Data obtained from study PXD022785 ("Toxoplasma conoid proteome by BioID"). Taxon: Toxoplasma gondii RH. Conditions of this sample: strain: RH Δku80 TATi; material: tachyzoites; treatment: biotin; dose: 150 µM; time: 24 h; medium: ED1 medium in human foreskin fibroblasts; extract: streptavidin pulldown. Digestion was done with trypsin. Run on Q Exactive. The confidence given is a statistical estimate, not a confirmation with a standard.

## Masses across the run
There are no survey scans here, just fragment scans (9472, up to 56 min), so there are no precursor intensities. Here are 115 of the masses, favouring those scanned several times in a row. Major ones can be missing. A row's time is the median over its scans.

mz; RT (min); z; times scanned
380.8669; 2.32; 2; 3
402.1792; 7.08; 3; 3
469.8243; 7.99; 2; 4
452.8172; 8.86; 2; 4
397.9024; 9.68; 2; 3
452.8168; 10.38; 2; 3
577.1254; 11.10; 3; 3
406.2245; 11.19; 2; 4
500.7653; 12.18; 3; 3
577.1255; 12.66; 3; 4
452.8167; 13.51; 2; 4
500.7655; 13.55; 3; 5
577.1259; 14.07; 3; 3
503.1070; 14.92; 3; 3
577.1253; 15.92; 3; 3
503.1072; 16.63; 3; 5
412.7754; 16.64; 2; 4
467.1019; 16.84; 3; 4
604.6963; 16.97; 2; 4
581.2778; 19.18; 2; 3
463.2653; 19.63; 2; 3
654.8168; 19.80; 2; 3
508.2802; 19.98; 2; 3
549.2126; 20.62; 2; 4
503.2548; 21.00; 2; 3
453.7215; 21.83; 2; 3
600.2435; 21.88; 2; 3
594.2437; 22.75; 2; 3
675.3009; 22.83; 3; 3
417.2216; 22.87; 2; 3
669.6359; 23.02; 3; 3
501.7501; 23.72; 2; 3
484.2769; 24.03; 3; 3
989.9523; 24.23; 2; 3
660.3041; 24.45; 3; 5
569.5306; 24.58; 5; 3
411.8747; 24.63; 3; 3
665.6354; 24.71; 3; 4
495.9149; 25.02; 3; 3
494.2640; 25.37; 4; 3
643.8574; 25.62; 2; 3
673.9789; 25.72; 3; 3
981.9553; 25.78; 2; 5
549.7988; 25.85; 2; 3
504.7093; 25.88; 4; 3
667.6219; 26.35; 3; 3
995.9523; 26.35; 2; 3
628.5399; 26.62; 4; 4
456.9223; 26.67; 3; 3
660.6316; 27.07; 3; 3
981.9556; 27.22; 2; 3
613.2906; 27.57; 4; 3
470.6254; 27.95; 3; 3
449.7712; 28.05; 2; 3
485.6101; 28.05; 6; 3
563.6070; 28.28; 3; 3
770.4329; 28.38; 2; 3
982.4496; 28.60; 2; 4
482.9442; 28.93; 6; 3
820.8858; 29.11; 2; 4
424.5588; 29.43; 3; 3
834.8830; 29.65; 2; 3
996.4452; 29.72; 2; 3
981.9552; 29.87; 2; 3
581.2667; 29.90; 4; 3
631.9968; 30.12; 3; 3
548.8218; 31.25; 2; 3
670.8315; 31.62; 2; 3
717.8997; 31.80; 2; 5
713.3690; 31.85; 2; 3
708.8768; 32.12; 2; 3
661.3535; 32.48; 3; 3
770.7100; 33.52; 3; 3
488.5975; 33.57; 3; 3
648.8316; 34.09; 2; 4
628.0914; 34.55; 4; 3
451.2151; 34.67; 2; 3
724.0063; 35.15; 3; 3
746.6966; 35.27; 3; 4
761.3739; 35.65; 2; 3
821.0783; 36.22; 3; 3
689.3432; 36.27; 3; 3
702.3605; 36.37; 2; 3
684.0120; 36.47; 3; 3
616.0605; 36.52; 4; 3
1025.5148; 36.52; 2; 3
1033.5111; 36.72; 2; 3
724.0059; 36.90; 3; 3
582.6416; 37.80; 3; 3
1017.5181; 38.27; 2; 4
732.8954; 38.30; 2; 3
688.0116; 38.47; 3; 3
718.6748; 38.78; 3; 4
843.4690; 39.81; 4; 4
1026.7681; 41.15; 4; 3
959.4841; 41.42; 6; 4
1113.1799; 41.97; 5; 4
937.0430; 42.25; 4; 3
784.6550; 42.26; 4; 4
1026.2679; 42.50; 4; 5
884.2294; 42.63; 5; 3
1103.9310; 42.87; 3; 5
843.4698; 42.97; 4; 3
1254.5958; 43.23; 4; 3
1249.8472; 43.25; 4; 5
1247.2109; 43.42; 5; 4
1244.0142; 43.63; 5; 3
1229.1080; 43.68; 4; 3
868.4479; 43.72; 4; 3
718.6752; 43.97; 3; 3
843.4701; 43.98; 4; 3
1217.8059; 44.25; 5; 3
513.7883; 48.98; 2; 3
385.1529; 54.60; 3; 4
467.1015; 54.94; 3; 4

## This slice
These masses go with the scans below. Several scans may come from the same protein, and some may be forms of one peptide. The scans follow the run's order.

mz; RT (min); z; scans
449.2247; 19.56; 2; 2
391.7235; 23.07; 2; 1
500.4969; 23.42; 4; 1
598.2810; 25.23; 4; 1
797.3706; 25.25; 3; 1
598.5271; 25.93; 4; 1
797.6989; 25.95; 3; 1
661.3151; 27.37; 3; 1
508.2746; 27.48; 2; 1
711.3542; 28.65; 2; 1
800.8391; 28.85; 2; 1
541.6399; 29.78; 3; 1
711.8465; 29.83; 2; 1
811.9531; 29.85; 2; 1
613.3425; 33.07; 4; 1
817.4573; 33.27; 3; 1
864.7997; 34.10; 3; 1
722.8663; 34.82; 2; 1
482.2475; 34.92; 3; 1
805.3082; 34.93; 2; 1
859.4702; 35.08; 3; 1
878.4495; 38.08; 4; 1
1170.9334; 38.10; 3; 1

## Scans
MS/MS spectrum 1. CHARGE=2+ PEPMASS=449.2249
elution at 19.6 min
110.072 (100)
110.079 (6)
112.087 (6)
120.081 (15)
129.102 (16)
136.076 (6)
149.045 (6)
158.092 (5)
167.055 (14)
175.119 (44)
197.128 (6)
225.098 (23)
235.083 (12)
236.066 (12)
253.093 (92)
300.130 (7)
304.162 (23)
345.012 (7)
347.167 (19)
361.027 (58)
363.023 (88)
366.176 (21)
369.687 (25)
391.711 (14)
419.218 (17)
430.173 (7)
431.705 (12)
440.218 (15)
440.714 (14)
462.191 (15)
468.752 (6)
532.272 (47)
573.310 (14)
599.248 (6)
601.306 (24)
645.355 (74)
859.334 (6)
Matches:
1. DHLVEER (confident, 99%)
Fragment matches: 175.12 y1, 304.16 y2, 532.27 y4, 645.36 y5, 391.71 y6++, 253.09 b2, 366.18 b3, 158.09 y1-NH3, 235.08 b2-H2O, 225.10 a2, 440.22 parent-H2O++, 440.71 parent-NH3++, 110.07 imm H, 112.09 imm R-NH3

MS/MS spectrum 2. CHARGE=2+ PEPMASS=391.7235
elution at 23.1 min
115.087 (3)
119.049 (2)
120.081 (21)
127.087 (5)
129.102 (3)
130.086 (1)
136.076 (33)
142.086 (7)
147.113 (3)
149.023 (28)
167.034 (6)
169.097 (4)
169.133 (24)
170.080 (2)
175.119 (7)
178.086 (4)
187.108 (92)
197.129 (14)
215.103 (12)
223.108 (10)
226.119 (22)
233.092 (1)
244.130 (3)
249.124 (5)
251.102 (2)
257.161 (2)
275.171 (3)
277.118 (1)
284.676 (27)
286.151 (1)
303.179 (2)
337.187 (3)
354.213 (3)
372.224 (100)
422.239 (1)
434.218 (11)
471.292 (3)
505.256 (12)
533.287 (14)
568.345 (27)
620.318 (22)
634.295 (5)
Matches:
1. DVPVPQK (confident, 99%)
Fragment matches: 147.11 y1, 275.17 y2, 372.22 y3, 471.29 y4, 568.35 y5, 284.68 y5++, 215.10 b2, 129.10 y1-H2O, 130.09 y1-NH3, 257.16 y2-H2O, 354.21 y3-H2O, 187.11 a2, 169.13 int. VP-CO, 197.13 int. VP, 226.12 int. PQ, 422.24 int. PVPQ

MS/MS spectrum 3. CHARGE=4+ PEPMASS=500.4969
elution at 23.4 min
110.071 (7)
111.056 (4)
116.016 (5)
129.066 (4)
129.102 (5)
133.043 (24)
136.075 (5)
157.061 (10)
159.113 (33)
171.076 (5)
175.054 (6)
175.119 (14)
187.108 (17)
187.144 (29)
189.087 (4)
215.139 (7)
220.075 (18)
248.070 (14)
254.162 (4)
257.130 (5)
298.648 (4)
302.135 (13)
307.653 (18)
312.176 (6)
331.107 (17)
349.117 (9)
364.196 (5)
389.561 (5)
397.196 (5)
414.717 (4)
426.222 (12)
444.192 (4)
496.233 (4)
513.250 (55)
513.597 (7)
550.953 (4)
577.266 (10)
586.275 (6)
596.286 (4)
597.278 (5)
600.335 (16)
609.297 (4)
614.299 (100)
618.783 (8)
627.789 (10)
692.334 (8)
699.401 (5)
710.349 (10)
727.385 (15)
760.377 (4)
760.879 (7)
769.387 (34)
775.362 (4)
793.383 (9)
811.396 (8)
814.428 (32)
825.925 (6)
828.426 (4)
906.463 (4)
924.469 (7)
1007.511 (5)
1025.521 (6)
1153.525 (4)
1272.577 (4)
Matches:
1. C[Carbamidomethyl]STLPRPEETTITSNHR (confident, 99%)
Fragment matches: 175.12 y1, 312.18 y2, 426.22 y3, 513.25 y4, 257.13 y4++, 614.30 y5, 307.65 y5++, 727.39 y6, 364.20 y6++, 828.43 y7, 414.72 y7++, 769.39 y13++, 825.93 y14++, 550.95 y14+++, 248.07 b2, 349.12 b3, 586.28 b10++, 1272.58 b11, 596.29 y5-H2O, 597.28 y5-NH3, 298.65 y5-H2O++, 710.35 y6-NH3, 811.40 y7-NH3, 760.38 y13-H2O++, 760.88 y13-NH3++, 331.11 b3-H2O, 444.19 b4-H2O, 1153.53 b10-H2O, 577.27 b10-H2O++, 627.79 b11-H2O++, 133.04 a1, 220.08 a2, 496.23 parent-NH3++++, 171.08 int. ST-H2O, 187.14 int. TL-CO, 189.09 int. ST, 215.14 int. TL, 254.16 int. PR, 609.30 int. PRPEE, 110.07 imm H

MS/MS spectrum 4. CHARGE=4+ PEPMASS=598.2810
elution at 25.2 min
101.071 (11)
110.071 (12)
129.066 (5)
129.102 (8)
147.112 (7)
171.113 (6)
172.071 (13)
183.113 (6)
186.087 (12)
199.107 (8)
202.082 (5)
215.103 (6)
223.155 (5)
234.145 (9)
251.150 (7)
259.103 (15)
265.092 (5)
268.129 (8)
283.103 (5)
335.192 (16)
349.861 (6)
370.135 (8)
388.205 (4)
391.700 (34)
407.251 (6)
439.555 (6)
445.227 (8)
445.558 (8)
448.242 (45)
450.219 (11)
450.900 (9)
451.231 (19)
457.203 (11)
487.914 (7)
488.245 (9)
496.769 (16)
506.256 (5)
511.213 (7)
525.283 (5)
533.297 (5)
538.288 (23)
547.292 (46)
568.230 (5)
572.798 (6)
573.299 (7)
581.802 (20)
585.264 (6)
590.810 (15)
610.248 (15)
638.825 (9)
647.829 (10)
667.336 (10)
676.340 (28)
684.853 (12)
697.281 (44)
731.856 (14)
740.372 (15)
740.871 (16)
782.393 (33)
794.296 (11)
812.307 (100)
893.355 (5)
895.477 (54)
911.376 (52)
Matches:
1. HLRPYDIPTSNGQVDSC[Carbamidomethyl]DTSK (confident, 99%)
Fragment matches: 147.11 y1, 234.15 y2, 335.19 y3, 450.22 y4, 610.25 y5, 697.28 y6, 812.31 y7, 911.38 y8, 251.15 b2, 407.25 b3, 782.39 b6, 391.70 b6++, 895.48 b7, 448.24 b7++, 496.77 b8++, 547.29 b9++, 590.81 b10++, 647.83 b11++, 676.34 b12++, 451.23 b12+++, 740.37 b13++, 129.10 y1-H2O, 794.30 y7-H2O, 511.21 y9-H2O++, 538.29 b9-H2O++, 581.80 b10-H2O++, 638.83 b11-H2O++, 667.34 b12-H2O++, 731.86 b13-NH3++, 223.16 a2, 171.11 int. PT-CO, 172.07 int. NG, 186.09 int. GQ, 199.11 int. PT, 202.08 int. SN, 215.10 int. VD, 259.10 int. SNG, 457.20 int. PTSNG, 585.26 int. PTSNGQ, 101.07 imm Q, 110.07 imm H, 740.87 b13++ isotope

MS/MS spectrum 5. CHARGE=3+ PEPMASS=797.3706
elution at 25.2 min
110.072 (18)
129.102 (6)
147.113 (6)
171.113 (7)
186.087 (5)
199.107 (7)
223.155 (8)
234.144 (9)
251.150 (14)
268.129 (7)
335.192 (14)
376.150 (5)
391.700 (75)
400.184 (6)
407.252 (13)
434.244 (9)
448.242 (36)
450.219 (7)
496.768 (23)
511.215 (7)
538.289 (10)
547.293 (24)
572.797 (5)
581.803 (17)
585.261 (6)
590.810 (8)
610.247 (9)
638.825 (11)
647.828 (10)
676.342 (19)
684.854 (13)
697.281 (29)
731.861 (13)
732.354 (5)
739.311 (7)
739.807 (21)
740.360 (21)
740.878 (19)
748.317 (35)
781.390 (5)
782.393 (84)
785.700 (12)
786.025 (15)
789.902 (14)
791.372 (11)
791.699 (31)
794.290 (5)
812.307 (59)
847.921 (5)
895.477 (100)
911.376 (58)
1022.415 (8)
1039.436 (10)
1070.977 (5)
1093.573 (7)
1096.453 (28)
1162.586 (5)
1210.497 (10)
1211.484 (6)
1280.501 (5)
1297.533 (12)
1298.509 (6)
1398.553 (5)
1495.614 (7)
The same neutral mass as scan 4, in a different charge state and at about the same time. Shared peaks include scan 4's y1, y2, y3, y4, y5, y6, y7 and y8.
Matches:
1. HLRPYDIPTSNGQVDSC[Carbamidomethyl]DTSK (confident, 99%)
Fragment matches: 147.11 y1, 234.14 y2, 335.19 y3, 450.22 y4, 610.25 y5, 697.28 y6, 812.31 y7, 911.38 y8, 1039.44 y9, 1096.45 y10, 1210.50 y11, 1297.53 y12, 1495.61 y14, 748.32 y14++, 251.15 b2, 407.25 b3, 782.39 b6, 391.70 b6++, 895.48 b7, 448.24 b7++, 496.77 b8++, 1093.57 b9, 547.29 b9++, 590.81 b10++, 647.83 b11++, 676.34 b12++, 789.90 b14++, 129.10 y1-H2O, 794.29 y7-H2O, 1022.42 y9-NH3, 511.22 y9-H2O++, 1280.50 y12-NH3, 739.31 y14-H2O++, 739.81 y14-NH3++, 538.29 b9-H2O++, 1162.59 b10-H2O, 581.80 b10-H2O++, 638.83 b11-H2O++, 731.86 b13-NH3++, 781.39 b14-NH3++, 223.16 a2, 791.37 parent-H2O+++, 791.70 parent-NH3+++, 171.11 int. PT-CO, 186.09 int. GQ, 199.11 int. PT, 376.15 int. PYD, 400.18 int. PTSN, 585.26 int. PTSNGQ, 110.07 imm H

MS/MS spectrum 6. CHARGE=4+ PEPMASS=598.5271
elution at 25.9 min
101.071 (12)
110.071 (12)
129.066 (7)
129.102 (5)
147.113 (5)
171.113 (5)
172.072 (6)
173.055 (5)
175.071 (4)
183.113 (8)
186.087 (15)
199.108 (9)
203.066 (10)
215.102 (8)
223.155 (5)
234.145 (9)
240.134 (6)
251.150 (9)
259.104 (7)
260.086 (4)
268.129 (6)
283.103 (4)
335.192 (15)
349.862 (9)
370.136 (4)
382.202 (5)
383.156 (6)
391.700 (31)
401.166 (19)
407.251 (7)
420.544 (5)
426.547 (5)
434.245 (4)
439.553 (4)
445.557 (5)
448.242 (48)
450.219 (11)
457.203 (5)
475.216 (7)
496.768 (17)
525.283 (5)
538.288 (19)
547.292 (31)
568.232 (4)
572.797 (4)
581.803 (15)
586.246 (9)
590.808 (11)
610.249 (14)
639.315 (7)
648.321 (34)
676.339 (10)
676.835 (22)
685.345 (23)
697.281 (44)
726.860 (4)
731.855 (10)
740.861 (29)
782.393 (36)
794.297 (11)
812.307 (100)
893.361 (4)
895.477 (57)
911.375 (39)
Compared with scan 4, this peptide measures about 0.98 Da heavier. Shared peaks include that scan's y1, y2, y3, y4, y5, y6, y7 and y8. Moved by the same mass, divided by the ion's charge: that scan's b11++ to 648.32, b12++ to 676.84, b13++ to 740.86.
Matches:
1. HLRPYDIPTSN[Deamidated]GQVDSC[Carbamidomethyl]DTSK (confident, 99%)
Fragment matches: 147.11 y1, 234.15 y2, 335.19 y3, 450.22 y4, 610.25 y5, 697.28 y6, 812.31 y7, 911.38 y8, 251.15 b2, 407.25 b3, 782.39 b6, 391.70 b6++, 895.48 b7, 448.24 b7++, 496.77 b8++, 547.29 b9++, 590.81 b10++, 648.32 b11++, 676.84 b12++, 740.86 b13++, 129.10 y1-H2O, 794.30 y7-H2O, 893.36 y8-H2O, 538.29 b9-H2O++, 581.80 b10-H2O++, 639.32 b11-H2O++, 731.86 b13-H2O++, 223.16 a2, 171.11 int. PT-CO, 173.06 int. N[Deamidated]G, 175.07 int. SN[Deamidated]-CO, 186.09 int. GQ, 199.11 int. PT, 203.07 int. SN[Deamidated], 215.10 int. VD, 260.09 int. SN[Deamidated]G, 401.17 int. PTSN[Deamidated], 586.25 int. PTSN[Deamidated]GQ, 101.07 imm Q, 110.07 imm H

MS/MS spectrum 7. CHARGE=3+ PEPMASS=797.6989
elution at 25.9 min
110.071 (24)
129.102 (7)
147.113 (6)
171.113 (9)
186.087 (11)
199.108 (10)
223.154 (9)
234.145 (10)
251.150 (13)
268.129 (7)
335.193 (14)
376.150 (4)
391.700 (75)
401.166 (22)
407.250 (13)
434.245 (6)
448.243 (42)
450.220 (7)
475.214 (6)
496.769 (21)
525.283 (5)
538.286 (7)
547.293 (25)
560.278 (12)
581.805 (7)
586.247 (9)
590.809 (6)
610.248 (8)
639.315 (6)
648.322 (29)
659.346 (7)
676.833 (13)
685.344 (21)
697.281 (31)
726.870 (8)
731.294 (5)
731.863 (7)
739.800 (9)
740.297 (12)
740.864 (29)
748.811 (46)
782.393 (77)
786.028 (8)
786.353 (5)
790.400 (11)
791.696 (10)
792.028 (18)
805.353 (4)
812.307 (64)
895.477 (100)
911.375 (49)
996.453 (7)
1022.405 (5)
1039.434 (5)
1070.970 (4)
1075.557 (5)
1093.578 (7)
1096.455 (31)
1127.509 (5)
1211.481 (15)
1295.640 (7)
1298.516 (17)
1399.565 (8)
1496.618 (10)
Same neutral mass as scan 6, at another charge and at about the same time. Recurring here: scan 6's y1, y2, y3, y4, y5, y6, y7 and y8.
Matches:
1. HLRPYDIPTSN[Deamidated]GQVDSC[Carbamidomethyl]DTSK (confident, 99%)
Fragment matches: 147.11 y1, 234.15 y2, 335.19 y3, 450.22 y4, 610.25 y5, 697.28 y6, 812.31 y7, 911.38 y8, 1039.43 y9, 1096.46 y10, 1211.48 y11, 1298.52 y12, 1399.57 y13, 1496.62 y14, 748.81 y14++, 805.35 y15++, 1070.97 y19++, 1127.51 y20++, 251.15 b2, 407.25 b3, 782.39 b6, 391.70 b6++, 895.48 b7, 448.24 b7++, 496.77 b8++, 1093.58 b9, 547.29 b9++, 590.81 b10++, 1295.64 b11, 648.32 b11++, 676.83 b12++, 740.86 b13++, 790.40 b14++, 129.10 y1-H2O, 1022.41 y9-NH3, 739.80 y14-H2O++, 740.30 y14-NH3++, 538.29 b9-H2O++, 581.81 b10-H2O++, 639.32 b11-H2O++, 731.86 b13-H2O++, 223.15 a2, 791.70 parent-H2O+++, 792.03 parent-NH3+++, 171.11 int. PT-CO, 186.09 int. GQ, 199.11 int. PT, 376.15 int. PYD, 401.17 int. PTSN[Deamidated], 586.25 int. PTSN[Deamidated]GQ, 110.07 imm H

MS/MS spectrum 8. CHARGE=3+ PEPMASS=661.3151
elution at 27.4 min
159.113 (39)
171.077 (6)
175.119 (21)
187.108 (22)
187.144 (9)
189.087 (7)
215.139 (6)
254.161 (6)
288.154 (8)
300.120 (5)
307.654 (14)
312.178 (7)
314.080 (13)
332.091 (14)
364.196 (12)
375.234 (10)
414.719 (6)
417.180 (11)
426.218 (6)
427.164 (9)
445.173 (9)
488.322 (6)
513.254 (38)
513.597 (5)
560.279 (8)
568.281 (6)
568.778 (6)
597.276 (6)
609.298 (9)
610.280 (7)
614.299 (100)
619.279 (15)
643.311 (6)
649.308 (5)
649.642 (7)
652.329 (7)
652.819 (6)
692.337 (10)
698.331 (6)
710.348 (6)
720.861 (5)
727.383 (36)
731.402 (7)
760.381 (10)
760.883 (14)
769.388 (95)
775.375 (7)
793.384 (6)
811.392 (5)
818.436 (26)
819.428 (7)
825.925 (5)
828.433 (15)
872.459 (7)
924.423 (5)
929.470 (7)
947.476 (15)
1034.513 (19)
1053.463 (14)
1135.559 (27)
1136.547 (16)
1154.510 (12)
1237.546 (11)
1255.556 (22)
Relative to scan 3, this peptide measures about 17.04 Da lighter. Shared peaks include scan 3's y5, y5++, y6, y6++, y7, y7++, y13++ and y14++. Shifted by that mass: that scan's b3 to 332.09, b11 to 1255.56.
Matches:
1. C[Pyro-carbamidomethyl]STLPRPEETTITSNHR (leaning, 70%)
Fragment matches: 175.12 y1, 312.18 y2, 426.22 y3, 513.25 y4, 614.30 y5, 307.65 y5++, 727.38 y6, 364.20 y6++, 828.43 y7, 414.72 y7++, 929.47 y8, 720.86 y12++, 769.39 y13++, 825.93 y14++, 332.09 b3, 445.17 b4, 698.33 b6, 924.42 b8, 1053.46 b9, 1154.51 b10, 1255.56 b11, 597.28 y5-NH3, 710.35 y6-NH3, 811.39 y7-NH3, 760.38 y13-H2O++, 760.88 y13-NH3++, 314.08 b3-H2O, 427.16 b4-H2O, 1237.55 b11-H2O, 619.28 b11-H2O++, 417.18 a4, 171.08 int. ST-H2O, 187.14 int. TL-CO, 189.09 int. ST, 215.14 int. TL, 254.16 int. PR, 609.30 int. PRPEE

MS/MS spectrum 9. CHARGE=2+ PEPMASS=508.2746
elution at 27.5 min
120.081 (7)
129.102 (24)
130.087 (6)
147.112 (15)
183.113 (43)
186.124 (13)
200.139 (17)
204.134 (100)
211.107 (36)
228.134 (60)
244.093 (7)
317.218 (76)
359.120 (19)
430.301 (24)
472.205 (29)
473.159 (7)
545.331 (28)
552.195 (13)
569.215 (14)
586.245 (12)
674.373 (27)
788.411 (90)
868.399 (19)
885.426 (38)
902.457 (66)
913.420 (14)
Matches:
1. LNNEDILGK (confident, 99%)
Fragment matches: 147.11 y1, 204.13 y2, 317.22 y3, 430.30 y4, 545.33 y5, 674.37 y6, 788.41 y7, 902.46 y8, 228.13 b2, 586.25 b5, 129.10 y1-H2O, 130.09 y1-NH3, 186.12 y2-H2O, 885.43 y8-NH3, 211.11 b2-NH3, 569.22 b5-NH3, 200.14 a2, 244.09 int. NE, 359.12 int. NED, 472.21 int. NEDI, 473.16 int. NNED

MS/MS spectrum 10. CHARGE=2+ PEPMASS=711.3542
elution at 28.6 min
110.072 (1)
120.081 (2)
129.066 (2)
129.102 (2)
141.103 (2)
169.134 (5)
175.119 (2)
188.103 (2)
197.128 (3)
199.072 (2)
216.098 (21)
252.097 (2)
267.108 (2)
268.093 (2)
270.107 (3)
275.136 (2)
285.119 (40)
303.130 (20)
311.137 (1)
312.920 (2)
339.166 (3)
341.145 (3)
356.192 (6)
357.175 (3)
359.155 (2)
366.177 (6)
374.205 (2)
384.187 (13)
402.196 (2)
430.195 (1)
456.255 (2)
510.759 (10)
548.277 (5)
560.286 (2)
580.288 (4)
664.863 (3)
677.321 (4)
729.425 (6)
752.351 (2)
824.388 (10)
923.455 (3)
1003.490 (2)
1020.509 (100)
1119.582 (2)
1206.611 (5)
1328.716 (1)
Matches:
1. TNSVPVFESTQGR (confident, 99%)
Fragment matches: 175.12 y1, 548.28 y5, 677.32 y6, 339.17 y6++, 824.39 y7, 923.46 y8, 1020.51 y9, 510.76 y9++, 1119.58 y10, 1206.61 y11, 216.10 b2, 303.13 b3, 402.20 b4, 1003.49 y9-NH3, 199.07 b2-NH3, 285.12 b3-H2O, 384.19 b4-H2O, 188.10 a2, 275.14 a3, 374.21 a4, 169.13 int. VP-CO, 197.13 int. VP, 120.08 imm F

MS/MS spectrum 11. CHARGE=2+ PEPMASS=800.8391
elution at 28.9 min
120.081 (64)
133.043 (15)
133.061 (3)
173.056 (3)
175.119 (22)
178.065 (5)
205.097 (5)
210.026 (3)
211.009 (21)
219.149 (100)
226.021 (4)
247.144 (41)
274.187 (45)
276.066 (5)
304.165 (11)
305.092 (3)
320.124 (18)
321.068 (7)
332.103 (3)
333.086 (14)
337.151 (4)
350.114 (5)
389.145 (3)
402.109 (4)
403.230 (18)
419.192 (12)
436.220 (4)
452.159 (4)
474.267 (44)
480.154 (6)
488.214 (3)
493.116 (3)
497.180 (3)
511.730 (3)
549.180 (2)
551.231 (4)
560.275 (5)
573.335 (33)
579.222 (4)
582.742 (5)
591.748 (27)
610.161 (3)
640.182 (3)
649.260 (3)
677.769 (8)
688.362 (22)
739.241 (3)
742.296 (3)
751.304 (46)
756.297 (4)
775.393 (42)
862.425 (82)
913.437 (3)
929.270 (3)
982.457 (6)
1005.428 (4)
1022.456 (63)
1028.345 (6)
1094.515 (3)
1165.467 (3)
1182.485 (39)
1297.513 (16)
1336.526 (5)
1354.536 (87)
Matches:
1. VFGDC[Carbamidomethyl]C[Carbamidomethyl]SSDVAEVR (confident, 99%)
Fragment matches: 175.12 y1, 274.19 y2, 403.23 y3, 474.27 y4, 573.34 y5, 688.36 y6, 775.39 y7, 862.43 y8, 1022.46 y9, 511.73 y9++, 1182.49 y10, 591.75 y10++, 1297.51 y11, 649.26 y11++, 1354.54 y12, 677.77 y12++, 751.30 y13++, 247.14 b2, 304.17 b3, 419.19 b4, 579.22 b5, 1028.35 b9, 1005.43 y9-NH3, 1165.47 y10-NH3, 582.74 y10-H2O++, 1336.53 y12-H2O, 742.30 y13-H2O++, 219.15 a2, 551.23 a5, 173.06 int. GD, 205.10 int. FG, 276.07 int. DC[Carbamidomethyl], 320.12 int. FGD, 321.07 int. C[Carbamidomethyl]C[Carbamidomethyl], 333.09 int. GDC[Carbamidomethyl], 480.15 int. FGDC[Carbamidomethyl], 493.12 int. GDC[Carbamidomethyl]C[Carbamidomethyl], 120.08 imm F, 133.04 imm C(cam)

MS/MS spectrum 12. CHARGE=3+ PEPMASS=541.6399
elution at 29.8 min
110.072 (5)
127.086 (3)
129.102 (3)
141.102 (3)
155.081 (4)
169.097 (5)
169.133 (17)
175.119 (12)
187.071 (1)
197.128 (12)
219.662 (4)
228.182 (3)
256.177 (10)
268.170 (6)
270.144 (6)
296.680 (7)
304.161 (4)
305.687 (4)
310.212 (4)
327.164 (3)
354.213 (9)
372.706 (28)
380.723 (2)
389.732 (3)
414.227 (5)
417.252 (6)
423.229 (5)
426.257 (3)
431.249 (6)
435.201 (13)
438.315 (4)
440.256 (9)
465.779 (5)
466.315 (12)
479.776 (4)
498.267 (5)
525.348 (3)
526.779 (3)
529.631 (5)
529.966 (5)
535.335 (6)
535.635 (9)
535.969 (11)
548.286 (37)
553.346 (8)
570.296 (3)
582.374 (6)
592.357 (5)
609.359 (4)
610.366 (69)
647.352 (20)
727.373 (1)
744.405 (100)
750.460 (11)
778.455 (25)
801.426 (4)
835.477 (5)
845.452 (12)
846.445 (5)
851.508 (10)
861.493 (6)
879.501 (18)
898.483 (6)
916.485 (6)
Matches:
1. RVPISGPATPVLMER (confident, 99%)
Fragment matches: 175.12 y1, 304.16 y2, 435.20 y3, 548.29 y4, 647.35 y5, 744.41 y6, 372.71 y6++, 845.45 y7, 423.23 y7++, 916.49 y8, 256.18 b2, 466.32 b4, 553.35 b5, 610.37 b6, 305.69 b6++, 354.21 b7++, 778.46 b8, 389.73 b8++, 879.50 b9, 440.26 b9++, 727.37 y6-NH3, 414.23 y7-H2O++, 898.48 y8-H2O, 498.27 y9-H2O++, 526.78 y10-H2O++, 570.30 y11-H2O++, 535.34 b5-H2O, 268.17 b5-H2O++, 592.36 b6-H2O, 296.68 b6-H2O++, 380.72 b8-H2O++, 861.49 b9-H2O, 431.25 b9-H2O++, 479.78 b10-H2O++, 228.18 a2, 438.32 a4, 525.35 a5, 582.37 a6, 750.46 a8, 851.51 a9, 535.64 parent-H2O+++, 535.97 parent-NH3+++, 127.09 int. GP-CO, 141.10 int. PA-CO, 155.08 int. GP, 169.10 int. PA, 169.13 int. VP-CO, 197.13 int. VP, 270.14 int. PAT, 310.21 int. VPI, 327.16 int. GPAT

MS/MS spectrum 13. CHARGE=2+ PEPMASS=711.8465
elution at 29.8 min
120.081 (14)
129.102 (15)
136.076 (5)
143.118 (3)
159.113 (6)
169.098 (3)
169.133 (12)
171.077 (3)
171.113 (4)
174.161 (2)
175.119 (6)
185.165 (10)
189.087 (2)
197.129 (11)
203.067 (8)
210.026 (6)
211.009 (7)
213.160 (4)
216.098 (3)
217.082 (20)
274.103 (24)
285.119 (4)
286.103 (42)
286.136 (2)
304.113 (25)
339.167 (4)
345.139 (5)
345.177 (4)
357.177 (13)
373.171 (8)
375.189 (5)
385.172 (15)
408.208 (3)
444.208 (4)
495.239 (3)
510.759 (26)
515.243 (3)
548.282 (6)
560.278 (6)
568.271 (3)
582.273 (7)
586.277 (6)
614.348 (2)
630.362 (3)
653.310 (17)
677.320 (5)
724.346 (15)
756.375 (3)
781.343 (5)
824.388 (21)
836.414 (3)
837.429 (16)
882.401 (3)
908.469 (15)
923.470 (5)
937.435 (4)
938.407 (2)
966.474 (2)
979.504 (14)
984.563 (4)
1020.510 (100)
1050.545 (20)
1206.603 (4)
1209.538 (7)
Against scan 10, this peptide measures about 0.98 Da heavier. Recurring here: that scan's y1, y5, y6, y6++, y7, y9, y9++ and y11. Shifted by that mass: that scan's b2 to 217.08, b3 to 304.11.
Matches:
1. TN[Deamidated]SVPVFESTQGR (confident, 98%)
Fragment matches: 175.12 y1, 548.28 y5, 677.32 y6, 339.17 y6++, 824.39 y7, 1020.51 y9, 510.76 y9++, 1206.60 y11, 217.08 b2, 304.11 b3, 286.10 b3-H2O, 385.17 b4-H2O, 582.27 b6-NH3, 189.09 a2, 169.13 int. VP-CO, 197.13 int. VP, 203.07 int. N[Deamidated]S, 120.08 imm F

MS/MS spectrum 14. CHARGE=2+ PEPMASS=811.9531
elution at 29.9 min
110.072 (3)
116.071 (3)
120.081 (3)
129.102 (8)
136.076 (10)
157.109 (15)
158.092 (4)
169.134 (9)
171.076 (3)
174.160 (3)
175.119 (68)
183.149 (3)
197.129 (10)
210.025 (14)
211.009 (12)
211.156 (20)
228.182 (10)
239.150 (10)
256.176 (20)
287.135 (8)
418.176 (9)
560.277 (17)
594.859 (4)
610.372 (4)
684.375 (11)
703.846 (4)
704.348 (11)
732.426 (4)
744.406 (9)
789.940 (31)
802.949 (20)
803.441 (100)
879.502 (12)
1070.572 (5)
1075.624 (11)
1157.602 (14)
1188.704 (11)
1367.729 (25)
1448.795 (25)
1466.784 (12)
Same neutral mass as scan 12, at another charge and at about the same time. Recurring here: that scan's b2, b6, b9, y1 and y6.
Matches:
1. RVPISGPATPVLMER (confident, 99%)
Fragment matches: 175.12 y1, 744.41 y6, 1070.57 y10, 1157.60 y11, 1367.73 y13, 684.38 y13++, 1466.78 y14, 256.18 b2, 610.37 b6, 879.50 b9, 1075.62 b11, 1188.70 b12, 594.86 b12++, 1448.80 b14, 157.11 y1-H2O, 158.09 y1-NH3, 287.14 y2-NH3, 418.18 y3-NH3, 239.15 b2-NH3, 228.18 a2, 802.95 parent-H2O++, 803.44 parent-NH3++, 169.13 int. VP-CO, 197.13 int. VP

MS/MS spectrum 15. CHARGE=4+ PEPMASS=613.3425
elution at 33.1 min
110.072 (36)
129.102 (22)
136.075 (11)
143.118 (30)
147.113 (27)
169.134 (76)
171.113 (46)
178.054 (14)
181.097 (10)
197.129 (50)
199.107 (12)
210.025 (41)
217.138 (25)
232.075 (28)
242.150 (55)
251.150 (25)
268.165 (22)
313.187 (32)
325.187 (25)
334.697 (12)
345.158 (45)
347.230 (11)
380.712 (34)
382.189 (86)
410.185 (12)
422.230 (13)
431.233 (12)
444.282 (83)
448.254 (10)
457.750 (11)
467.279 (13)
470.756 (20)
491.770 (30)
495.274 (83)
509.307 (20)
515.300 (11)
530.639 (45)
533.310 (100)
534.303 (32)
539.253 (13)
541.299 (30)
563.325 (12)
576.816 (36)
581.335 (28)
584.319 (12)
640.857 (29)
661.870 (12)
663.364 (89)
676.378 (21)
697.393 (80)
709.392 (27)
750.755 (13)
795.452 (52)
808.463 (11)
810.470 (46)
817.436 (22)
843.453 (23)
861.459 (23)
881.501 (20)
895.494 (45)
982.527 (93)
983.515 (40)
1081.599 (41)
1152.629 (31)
Matches:
1. LMHLPAPTPVAGLAVSSVQHPSLK (confident, 99%)
Fragment matches: 147.11 y1, 347.23 y3, 444.28 y4, 581.34 y5, 709.39 y6, 808.46 y7, 895.49 y8, 448.25 y8++, 982.53 y9, 491.77 y9++, 1081.60 y10, 541.30 y10++, 1152.63 y11, 576.82 y11++, 661.87 y13++, 697.39 y14++, 795.45 y16++, 530.64 y16+++, 382.19 b3, 495.27 b4, 663.36 b6, 380.71 b7++, 861.46 b8, 431.23 b8++, 129.10 y1-H2O, 563.33 y5-H2O, 843.45 b8-H2O, 422.23 b8-H2O++, 470.76 b9-H2O++, 584.32 b12-H2O++, 640.86 b13-H2O++, 676.38 b14-H2O++, 217.14 a2, 467.28 a4, 143.12 int. VA-CO, 169.13 int. PV-CO, 171.11 int. VA, 181.10 int. PT-H2O, 197.13 int. PV, 199.11 int. PT, 242.15 int. AGL, 251.15 int. HL, 268.17 int. PVA, 313.19 int. AGLA, 325.19 int. PVAG, 509.31 int. PVAGLA, 110.07 imm H

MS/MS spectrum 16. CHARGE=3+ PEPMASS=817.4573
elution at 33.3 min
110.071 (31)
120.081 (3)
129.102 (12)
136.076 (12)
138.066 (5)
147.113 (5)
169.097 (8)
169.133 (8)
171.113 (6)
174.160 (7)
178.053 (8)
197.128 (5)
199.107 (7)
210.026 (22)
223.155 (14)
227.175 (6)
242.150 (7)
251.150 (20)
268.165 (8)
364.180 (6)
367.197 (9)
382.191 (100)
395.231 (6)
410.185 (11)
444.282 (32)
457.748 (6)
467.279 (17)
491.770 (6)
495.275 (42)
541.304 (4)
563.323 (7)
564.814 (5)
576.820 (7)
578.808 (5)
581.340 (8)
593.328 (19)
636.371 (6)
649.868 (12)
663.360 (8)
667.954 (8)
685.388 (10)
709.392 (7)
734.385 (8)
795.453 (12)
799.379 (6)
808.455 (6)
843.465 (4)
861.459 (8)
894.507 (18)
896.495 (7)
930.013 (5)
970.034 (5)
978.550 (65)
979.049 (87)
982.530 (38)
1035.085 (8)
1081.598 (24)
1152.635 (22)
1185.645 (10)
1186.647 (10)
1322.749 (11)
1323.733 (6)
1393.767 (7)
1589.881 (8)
Same neutral mass as scan 15, at another charge and at about the same time. Shared peaks include that scan's y7, y9, y9++, y10, y10++, y11, y11++ and y16++.
Matches:
1. LMHLPAPTPVAGLAVSSVQHPSLK (confident, 99%)
Fragment matches: 147.11 y1, 444.28 y4, 581.34 y5, 709.39 y6, 808.46 y7, 982.53 y9, 491.77 y9++, 1081.60 y10, 541.30 y10++, 1152.64 y11, 576.82 y11++, 1322.75 y13, 1393.77 y14, 1589.88 y16, 795.45 y16++, 894.51 y18++, 930.01 y19++, 978.55 y20++, 1035.09 y21++, 382.19 b3, 495.28 b4, 663.36 b6, 861.46 b8, 564.81 b11++, 1185.65 b12, 593.33 b12++, 649.87 b13++, 685.39 b14++, 129.10 y1-H2O, 563.32 y5-H2O, 970.03 y20-NH3++, 364.18 b3-H2O, 843.47 b8-H2O, 467.28 a4, 169.10 int. PA, 169.13 int. PV-CO, 171.11 int. VA, 197.13 int. PV, 199.11 int. PT, 223.16 int. HL-CO, 242.15 int. AGL, 251.15 int. HL, 268.17 int. PVA, 367.20 int. PAPT, 395.23 int. PTPV, 110.07 imm H, 979.05 y20++ isotope, 1186.65 b12 isotope

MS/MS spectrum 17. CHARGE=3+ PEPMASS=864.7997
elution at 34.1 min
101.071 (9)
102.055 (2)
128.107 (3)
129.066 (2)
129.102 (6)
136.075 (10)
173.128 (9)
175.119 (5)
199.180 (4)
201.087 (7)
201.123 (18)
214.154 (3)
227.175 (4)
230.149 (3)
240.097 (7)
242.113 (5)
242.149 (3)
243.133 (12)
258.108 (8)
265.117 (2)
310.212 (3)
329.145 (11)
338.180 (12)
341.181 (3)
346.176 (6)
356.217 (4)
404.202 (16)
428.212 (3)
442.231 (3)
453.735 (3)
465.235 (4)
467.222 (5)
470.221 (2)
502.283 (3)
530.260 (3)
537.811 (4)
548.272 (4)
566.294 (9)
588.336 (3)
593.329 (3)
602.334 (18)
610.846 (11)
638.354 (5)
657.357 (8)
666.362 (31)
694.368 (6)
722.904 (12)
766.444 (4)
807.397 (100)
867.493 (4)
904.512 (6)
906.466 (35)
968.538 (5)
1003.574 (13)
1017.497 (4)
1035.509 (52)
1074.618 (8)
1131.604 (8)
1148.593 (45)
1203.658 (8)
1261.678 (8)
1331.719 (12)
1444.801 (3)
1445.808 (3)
Matches:
1. VTYTTKPIVAEQIIEVP[Oxidation]QVEYR (leaning, 70%)
Fragment matches: 175.12 y1, 338.18 y2, 467.22 y3, 566.29 y4, 807.40 y6, 404.20 y6++, 906.47 y7, 453.74 y7++, 1035.51 y8, 1148.59 y9, 1261.68 y10, 201.12 b2, 465.24 b4, 904.51 b8, 1003.57 b9, 1074.62 b10, 537.81 b10++, 1203.66 b11, 602.33 b11++, 1331.72 b12, 666.36 b12++, 1444.80 b13, 722.90 b13++, 1017.50 y8-H2O, 346.18 b3-H2O, 548.27 b5-H2O, 593.33 b11-H2O++, 657.36 b12-H2O++, 173.13 a2, 199.18 int. II-CO, 201.09 int. AE, 214.15 int. QI-CO, 227.18 int. II, 230.15 int. TK, 240.10 int. EQ-H2O, 242.11 int. P[Oxidation]Q, 242.15 int. QI, 243.13 int. IE, 258.11 int. EQ, 265.12 int. TY, 310.21 int. PIV, 329.15 int. AEQ, 341.18 int. VP[Oxidation]Q, 356.22 int. IIE, 428.21 int. VAEQ, 442.23 int. AEQI, 470.22 int. EVP[Oxidation]Q, 101.07 imm Q, 102.06 imm E, 136.08 imm Y, 1445.81 b13 isotope

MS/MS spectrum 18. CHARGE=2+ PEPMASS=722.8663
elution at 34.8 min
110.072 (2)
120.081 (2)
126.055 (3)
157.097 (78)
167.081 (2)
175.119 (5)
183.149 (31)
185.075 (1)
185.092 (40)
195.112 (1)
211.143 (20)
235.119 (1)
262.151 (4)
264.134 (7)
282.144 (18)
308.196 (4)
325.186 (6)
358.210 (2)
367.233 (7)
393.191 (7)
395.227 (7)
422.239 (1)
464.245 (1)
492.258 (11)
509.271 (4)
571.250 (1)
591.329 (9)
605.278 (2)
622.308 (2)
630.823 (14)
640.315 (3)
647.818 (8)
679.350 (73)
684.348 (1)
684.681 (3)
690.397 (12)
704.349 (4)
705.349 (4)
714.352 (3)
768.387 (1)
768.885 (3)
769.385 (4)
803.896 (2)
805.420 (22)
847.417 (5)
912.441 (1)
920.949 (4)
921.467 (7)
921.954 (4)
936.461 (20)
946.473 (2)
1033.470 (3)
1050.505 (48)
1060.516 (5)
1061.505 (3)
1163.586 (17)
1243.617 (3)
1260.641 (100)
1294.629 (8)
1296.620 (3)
Matches:
1. SPPINMDVVVMSR (confident, 99%)
Fragment matches: 175.12 y1, 262.15 y2, 393.19 y3, 492.26 y4, 591.33 y5, 690.40 y6, 805.42 y7, 936.46 y8, 1050.51 y9, 1163.59 y10, 1260.64 y11, 630.82 y11++, 679.35 y12++, 185.09 b2, 282.14 b3, 395.23 b4, 509.27 b5, 640.32 b6, 1033.47 y9-NH3, 1243.62 y11-NH3, 167.08 b2-H2O, 264.13 b3-H2O, 157.10 a2, 367.23 a4, 714.35 parent-NH3++, 183.15 int. PI-CO, 195.11 int. PP, 211.14 int. PI, 308.20 int. PPI, 325.19 int. PIN, 422.24 int. PPIN, 571.25 int. PINMD

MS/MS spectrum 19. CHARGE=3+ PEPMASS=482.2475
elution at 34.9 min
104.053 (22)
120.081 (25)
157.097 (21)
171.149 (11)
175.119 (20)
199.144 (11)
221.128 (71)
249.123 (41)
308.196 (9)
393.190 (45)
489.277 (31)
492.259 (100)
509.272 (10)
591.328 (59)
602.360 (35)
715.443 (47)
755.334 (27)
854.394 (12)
The same neutral mass as scan 18, in a different charge state and at about the same time. The peaks in common include scan 18's b5, y1, y3, y4 and y5.
Matches:
1. SPPINMDVVVMSR (confident, 99%)
Fragment matches: 175.12 y1, 393.19 y3, 492.26 y4, 591.33 y5, 509.27 b5, 755.33 b7, 157.10 a2, 171.15 int. VV-CO, 199.14 int. VV, 308.20 int. PPI, 104.05 imm M

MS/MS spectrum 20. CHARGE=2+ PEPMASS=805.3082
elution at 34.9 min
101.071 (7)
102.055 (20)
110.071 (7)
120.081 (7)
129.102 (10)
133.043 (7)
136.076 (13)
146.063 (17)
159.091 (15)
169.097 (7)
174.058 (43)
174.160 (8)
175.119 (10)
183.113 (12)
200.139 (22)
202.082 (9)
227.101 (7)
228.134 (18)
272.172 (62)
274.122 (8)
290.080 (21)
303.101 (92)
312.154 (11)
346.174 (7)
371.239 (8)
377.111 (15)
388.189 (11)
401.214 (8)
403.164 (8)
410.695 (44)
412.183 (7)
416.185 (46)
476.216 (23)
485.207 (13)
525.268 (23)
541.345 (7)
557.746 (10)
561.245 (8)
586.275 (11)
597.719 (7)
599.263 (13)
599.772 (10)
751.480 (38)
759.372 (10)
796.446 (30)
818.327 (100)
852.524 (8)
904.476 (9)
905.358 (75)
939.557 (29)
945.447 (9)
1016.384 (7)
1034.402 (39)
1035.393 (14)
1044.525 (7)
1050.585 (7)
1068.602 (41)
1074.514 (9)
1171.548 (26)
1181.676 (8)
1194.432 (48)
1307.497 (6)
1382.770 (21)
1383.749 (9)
Matches:
1. [Acetyl]-MELC[Carbamidomethyl]ESPC[Carbamidomethyl]C[Carbamidomethyl]EPR (confident, 99%)
Fragment matches: 175.12 y1, 272.17 y2, 401.21 y3, 561.25 y4, 818.33 y6, 905.36 y7, 1034.40 y8, 1194.43 y9, 597.72 y9++, 174.06 b1, 303.10 b2, 416.19 b3, 1016.38 y8-H2O, 146.06 a1, 388.19 a3, 227.10 int. EP, 274.12 int. LC[Carbamidomethyl], 290.08 int. C[Carbamidomethyl]E, 377.11 int. C[Carbamidomethyl]ES, 403.16 int. ELC[Carbamidomethyl], 102.06 imm E, 133.04 imm C(cam)
Probably co-isolated: QVSNIESTPLGLVPR (2+, m/z 805.45): 228.13 b2, 371.24 y3, 541.35 y5, 751.48 y7, 852.52 y8, 939.56 y9, 1068.60 y10, 1382.77 y13

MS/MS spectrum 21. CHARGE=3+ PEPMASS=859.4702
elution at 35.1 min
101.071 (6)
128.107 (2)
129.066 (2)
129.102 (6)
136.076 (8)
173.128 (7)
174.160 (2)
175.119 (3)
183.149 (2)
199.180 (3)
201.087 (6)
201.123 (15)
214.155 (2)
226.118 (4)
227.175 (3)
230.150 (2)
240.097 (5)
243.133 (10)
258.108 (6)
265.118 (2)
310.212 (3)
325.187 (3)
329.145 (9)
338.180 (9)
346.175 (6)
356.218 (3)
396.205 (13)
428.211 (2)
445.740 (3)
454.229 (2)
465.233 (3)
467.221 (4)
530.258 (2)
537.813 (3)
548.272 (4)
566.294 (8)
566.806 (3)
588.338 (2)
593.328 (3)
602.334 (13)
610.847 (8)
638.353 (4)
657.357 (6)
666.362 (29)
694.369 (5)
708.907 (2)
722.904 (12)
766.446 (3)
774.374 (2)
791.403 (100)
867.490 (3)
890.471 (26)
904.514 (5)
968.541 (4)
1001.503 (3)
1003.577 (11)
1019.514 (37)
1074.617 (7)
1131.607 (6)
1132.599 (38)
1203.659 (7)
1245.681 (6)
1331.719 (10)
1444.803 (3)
Matches:
1. VTYTTKPIVAEQIIEVPQVEYR (confident, 99%)
Fragment matches: 175.12 y1, 338.18 y2, 467.22 y3, 566.29 y4, 791.40 y6, 396.21 y6++, 890.47 y7, 445.74 y7++, 1019.51 y8, 1132.60 y9, 566.81 y9++, 1245.68 y10, 201.12 b2, 465.23 b4, 694.37 b6, 904.51 b8, 1003.58 b9, 1074.62 b10, 537.81 b10++, 1203.66 b11, 602.33 b11++, 1331.72 b12, 666.36 b12++, 1444.80 b13, 722.90 b13++, 774.37 y6-NH3, 1001.50 y8-H2O, 346.18 b3-H2O, 548.27 b5-H2O, 593.33 b11-H2O++, 657.36 b12-H2O++, 173.13 a2, 199.18 int. II-CO, 201.09 int. AE, 226.12 int. PQ, 227.18 int. II, 230.15 int. TK, 240.10 int. EQ-H2O, 243.13 int. IE, 258.11 int. EQ, 265.12 int. TY, 310.21 int. PIV, 325.19 int. VPQ, 329.15 int. AEQ, 356.22 int. IIE, 428.21 int. VAEQ, 454.23 int. EVPQ, 638.35 int. PIVAEQ, 101.07 imm Q, 136.08 imm Y

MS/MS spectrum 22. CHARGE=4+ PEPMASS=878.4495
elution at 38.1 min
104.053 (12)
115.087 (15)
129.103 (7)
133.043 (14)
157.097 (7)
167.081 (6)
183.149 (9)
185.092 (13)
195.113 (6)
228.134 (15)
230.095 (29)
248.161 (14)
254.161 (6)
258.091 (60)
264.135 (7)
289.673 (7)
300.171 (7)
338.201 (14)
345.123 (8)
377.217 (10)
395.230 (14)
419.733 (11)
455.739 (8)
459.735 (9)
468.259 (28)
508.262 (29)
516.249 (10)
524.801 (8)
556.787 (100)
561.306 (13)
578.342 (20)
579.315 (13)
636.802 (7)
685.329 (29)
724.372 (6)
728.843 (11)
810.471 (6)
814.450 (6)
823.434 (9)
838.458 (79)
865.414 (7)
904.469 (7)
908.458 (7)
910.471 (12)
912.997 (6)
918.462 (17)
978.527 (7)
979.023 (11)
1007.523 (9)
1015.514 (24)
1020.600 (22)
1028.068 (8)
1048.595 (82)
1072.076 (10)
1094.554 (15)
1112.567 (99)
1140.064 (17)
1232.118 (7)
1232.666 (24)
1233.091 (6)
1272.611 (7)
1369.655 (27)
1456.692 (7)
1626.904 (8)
Matches:
1. RPQPVPYPLPSPPSLPTMVSPC[Carbamidomethyl]PPPEAMIETK (confident, 98%)
Fragment matches: 248.16 y2, 918.46 y8, 459.74 y8++, 1015.51 y9, 508.26 y9++, 1112.57 y10, 556.79 y10++, 636.80 y11++, 1369.66 y12, 685.33 y12++, 1456.69 y13, 728.84 y13++, 1140.06 y21++, 254.16 b2, 578.34 b5, 289.67 b5++, 338.20 b6++, 838.46 b7, 419.73 b7++, 468.26 b8++, 1048.60 b9, 524.80 b9++, 1626.90 b15, 913.00 b17++, 978.53 b18++, 1028.07 b19++, 129.10 y1-H2O, 1094.55 y10-H2O, 1020.60 a9, 157.10 int. PS-CO, 167.08 int. PS-H2O, 185.09 int. PS, 195.11 int. PP, 230.10 int. PC[Carbamidomethyl]-CO, 258.09 int. PC[Carbamidomethyl], 345.12 int. SPC[Carbamidomethyl], 395.23 int. PLPS, 516.25 int. PTMVS, 579.32 int. PSPPSL, 104.05 imm M, 133.04 imm C(cam), 979.02 b18++ isotope

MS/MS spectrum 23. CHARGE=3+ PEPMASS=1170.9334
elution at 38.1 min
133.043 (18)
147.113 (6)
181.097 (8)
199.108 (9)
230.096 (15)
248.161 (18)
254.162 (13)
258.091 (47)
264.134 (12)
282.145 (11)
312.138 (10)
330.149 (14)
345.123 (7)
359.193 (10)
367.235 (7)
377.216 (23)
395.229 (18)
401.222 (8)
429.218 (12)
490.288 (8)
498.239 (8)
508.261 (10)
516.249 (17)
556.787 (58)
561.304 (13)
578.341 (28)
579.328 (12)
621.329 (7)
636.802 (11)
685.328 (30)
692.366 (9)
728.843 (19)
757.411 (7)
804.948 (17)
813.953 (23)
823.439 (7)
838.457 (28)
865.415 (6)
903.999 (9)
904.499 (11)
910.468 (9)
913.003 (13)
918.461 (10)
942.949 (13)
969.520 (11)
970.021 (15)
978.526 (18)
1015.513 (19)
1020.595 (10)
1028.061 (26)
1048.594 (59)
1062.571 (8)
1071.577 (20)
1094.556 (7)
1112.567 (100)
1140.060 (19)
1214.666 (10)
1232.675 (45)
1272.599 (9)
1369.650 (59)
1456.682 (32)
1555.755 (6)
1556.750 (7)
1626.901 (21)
Same neutral mass as scan 22, at another charge and at about the same time. Recurring here: that scan's y10, y10++, y11++, y12, y12++, y13, y13++ and y21++.
Matches:
1. RPQPVPYPLPSPPSLPTMVSPC[Carbamidomethyl]PPPEAMIETK (confident, 98%)
Fragment matches: 147.11 y1, 248.16 y2, 490.29 y4, 621.33 y5, 692.37 y6, 918.46 y8, 1015.51 y9, 508.26 y9++, 1112.57 y10, 556.79 y10++, 1272.60 y11, 636.80 y11++, 1369.65 y12, 685.33 y12++, 1456.68 y13, 728.84 y13++, 1555.76 y14, 942.95 y17++, 1140.06 y21++, 254.16 b2, 578.34 b5, 838.46 b7, 1048.59 b9, 1232.68 b11, 757.41 b14++, 1626.90 b15, 813.95 b15++, 913.00 b17++, 978.53 b18++, 1028.06 b19++, 1071.58 b20++, 359.19 y3-H2O, 1094.56 y10-H2O, 1214.67 b11-H2O, 804.95 b15-H2O++, 904.00 b17-H2O++, 904.50 b17-NH3++, 969.52 b18-H2O++, 970.02 b18-NH3++, 1062.57 b20-H2O++, 1020.60 a9, 181.10 int. PT-H2O, 199.11 int. PT, 230.10 int. PC[Carbamidomethyl]-CO, 258.09 int. PC[Carbamidomethyl], 264.13 int. PSP-H2O, 282.15 int. PSP, 312.14 int. PTM-H2O, 330.15 int. PTM, 345.12 int. SPC[Carbamidomethyl], 395.23 int. PLPS, 429.22 int. PTMV, 516.25 int. PTMVS, 133.04 imm C(cam), 1556.75 y14 isotope

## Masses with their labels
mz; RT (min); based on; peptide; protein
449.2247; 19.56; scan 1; DHLVEER; Alveolin domain containing intermediate filament IMC14 (A0A7J6K2R8)
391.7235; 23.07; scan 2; DVPVPQK; Alveolin domain containing intermediate filament IMC14 (A0A7J6K2R8)
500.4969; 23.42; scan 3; C[Carbamidomethyl]STLPRPEETTITSNHR; Alveolin domain containing intermediate filament IMC14 (A0A7J6K2R8)
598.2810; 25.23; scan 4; HLRPYDIPTSNGQVDSC[Carbamidomethyl]DTSK; Alveolin domain containing intermediate filament IMC14 (A0A7J6K2R8)
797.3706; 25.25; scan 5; HLRPYDIPTSNGQVDSC[Carbamidomethyl]DTSK; Alveolin domain containing intermediate filament IMC14 (A0A7J6K2R8)
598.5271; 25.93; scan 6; HLRPYDIPTSN[Deamidated]GQVDSC[Carbamidomethyl]DTSK; Alveolin domain containing intermediate filament IMC14 (A0A7J6K2R8)
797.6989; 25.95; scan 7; HLRPYDIPTSN[Deamidated]GQVDSC[Carbamidomethyl]DTSK; Alveolin domain containing intermediate filament IMC14 (A0A7J6K2R8)
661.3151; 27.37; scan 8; C[Pyro-carbamidomethyl]STLPRPEETTITSNHR (uncertain); Alveolin domain containing intermediate filament IMC14 (A0A7J6K2R8), if the peptide is right
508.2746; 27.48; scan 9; LNNEDILGK; Alveolin domain containing intermediate filament IMC14 (A0A7J6K2R8)
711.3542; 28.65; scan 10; TNSVPVFESTQGR; Alveolin domain containing intermediate filament IMC14 (A0A7J6K2R8)
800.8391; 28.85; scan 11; VFGDC[Carbamidomethyl]C[Carbamidomethyl]SSDVAEVR; Alveolin domain containing intermediate filament IMC14 (A0A7J6K2R8)
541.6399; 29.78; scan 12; RVPISGPATPVLMER; Alveolin domain containing intermediate filament IMC14 (A0A7J6K2R8)
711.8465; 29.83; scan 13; TN[Deamidated]SVPVFESTQGR; Alveolin domain containing intermediate filament IMC14 (A0A7J6K2R8)
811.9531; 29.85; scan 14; RVPISGPATPVLMER; Alveolin domain containing intermediate filament IMC14 (A0A7J6K2R8)
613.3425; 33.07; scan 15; LMHLPAPTPVAGLAVSSVQHPSLK; Alveolin domain containing intermediate filament IMC14 (A0A7J6K2R8)
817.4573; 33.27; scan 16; LMHLPAPTPVAGLAVSSVQHPSLK; Alveolin domain containing intermediate filament IMC14 (A0A7J6K2R8)
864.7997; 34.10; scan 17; VTYTTKPIVAEQIIEVP[Oxidation]QVEYR (uncertain); Alveolin domain containing intermediate filament IMC14 (A0A7J6K2R8), if the peptide is right
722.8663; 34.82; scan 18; SPPINMDVVVMSR; Alveolin domain containing intermediate filament IMC14 (A0A7J6K2R8)
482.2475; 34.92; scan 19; SPPINMDVVVMSR; Alveolin domain containing intermediate filament IMC14 (A0A7J6K2R8)
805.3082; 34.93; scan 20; [Acetyl]-MELC[Carbamidomethyl]ESPC[Carbamidomethyl]C[Carbamidomethyl]EPR; Alveolin domain containing intermediate filament IMC14 (A0A7J6K2R8)
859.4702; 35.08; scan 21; VTYTTKPIVAEQIIEVPQVEYR; Alveolin domain containing intermediate filament IMC14 (A0A7J6K2R8)
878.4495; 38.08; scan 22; RPQPVPYPLPSPPSLPTMVSPC[Carbamidomethyl]PPPEAMIETK; Alveolin domain containing intermediate filament IMC14 (A0A7J6K2R8)
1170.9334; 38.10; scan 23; RPQPVPYPLPSPPSLPTMVSPC[Carbamidomethyl]PPPEAMIETK; Alveolin domain containing intermediate filament IMC14 (A0A7J6K2R8)

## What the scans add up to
- Scans 1, 2, 3, 4, 5, 6, 7, 9, 10, 11, 12, 13, 14, 15, 16, 18, 19, 20, 21, 22 and 23: 13 peptides of Alveolin domain containing intermediate filament IMC14 (TGRH88_069790, A0A7J6K2R8). These scans cover residues 1-12, 40-68, 178-184, 214-226, 235-249, 294-306, 316-329, 333-388 and 400-446 of its 733 residues. Scans 8 and 17 may belong here too.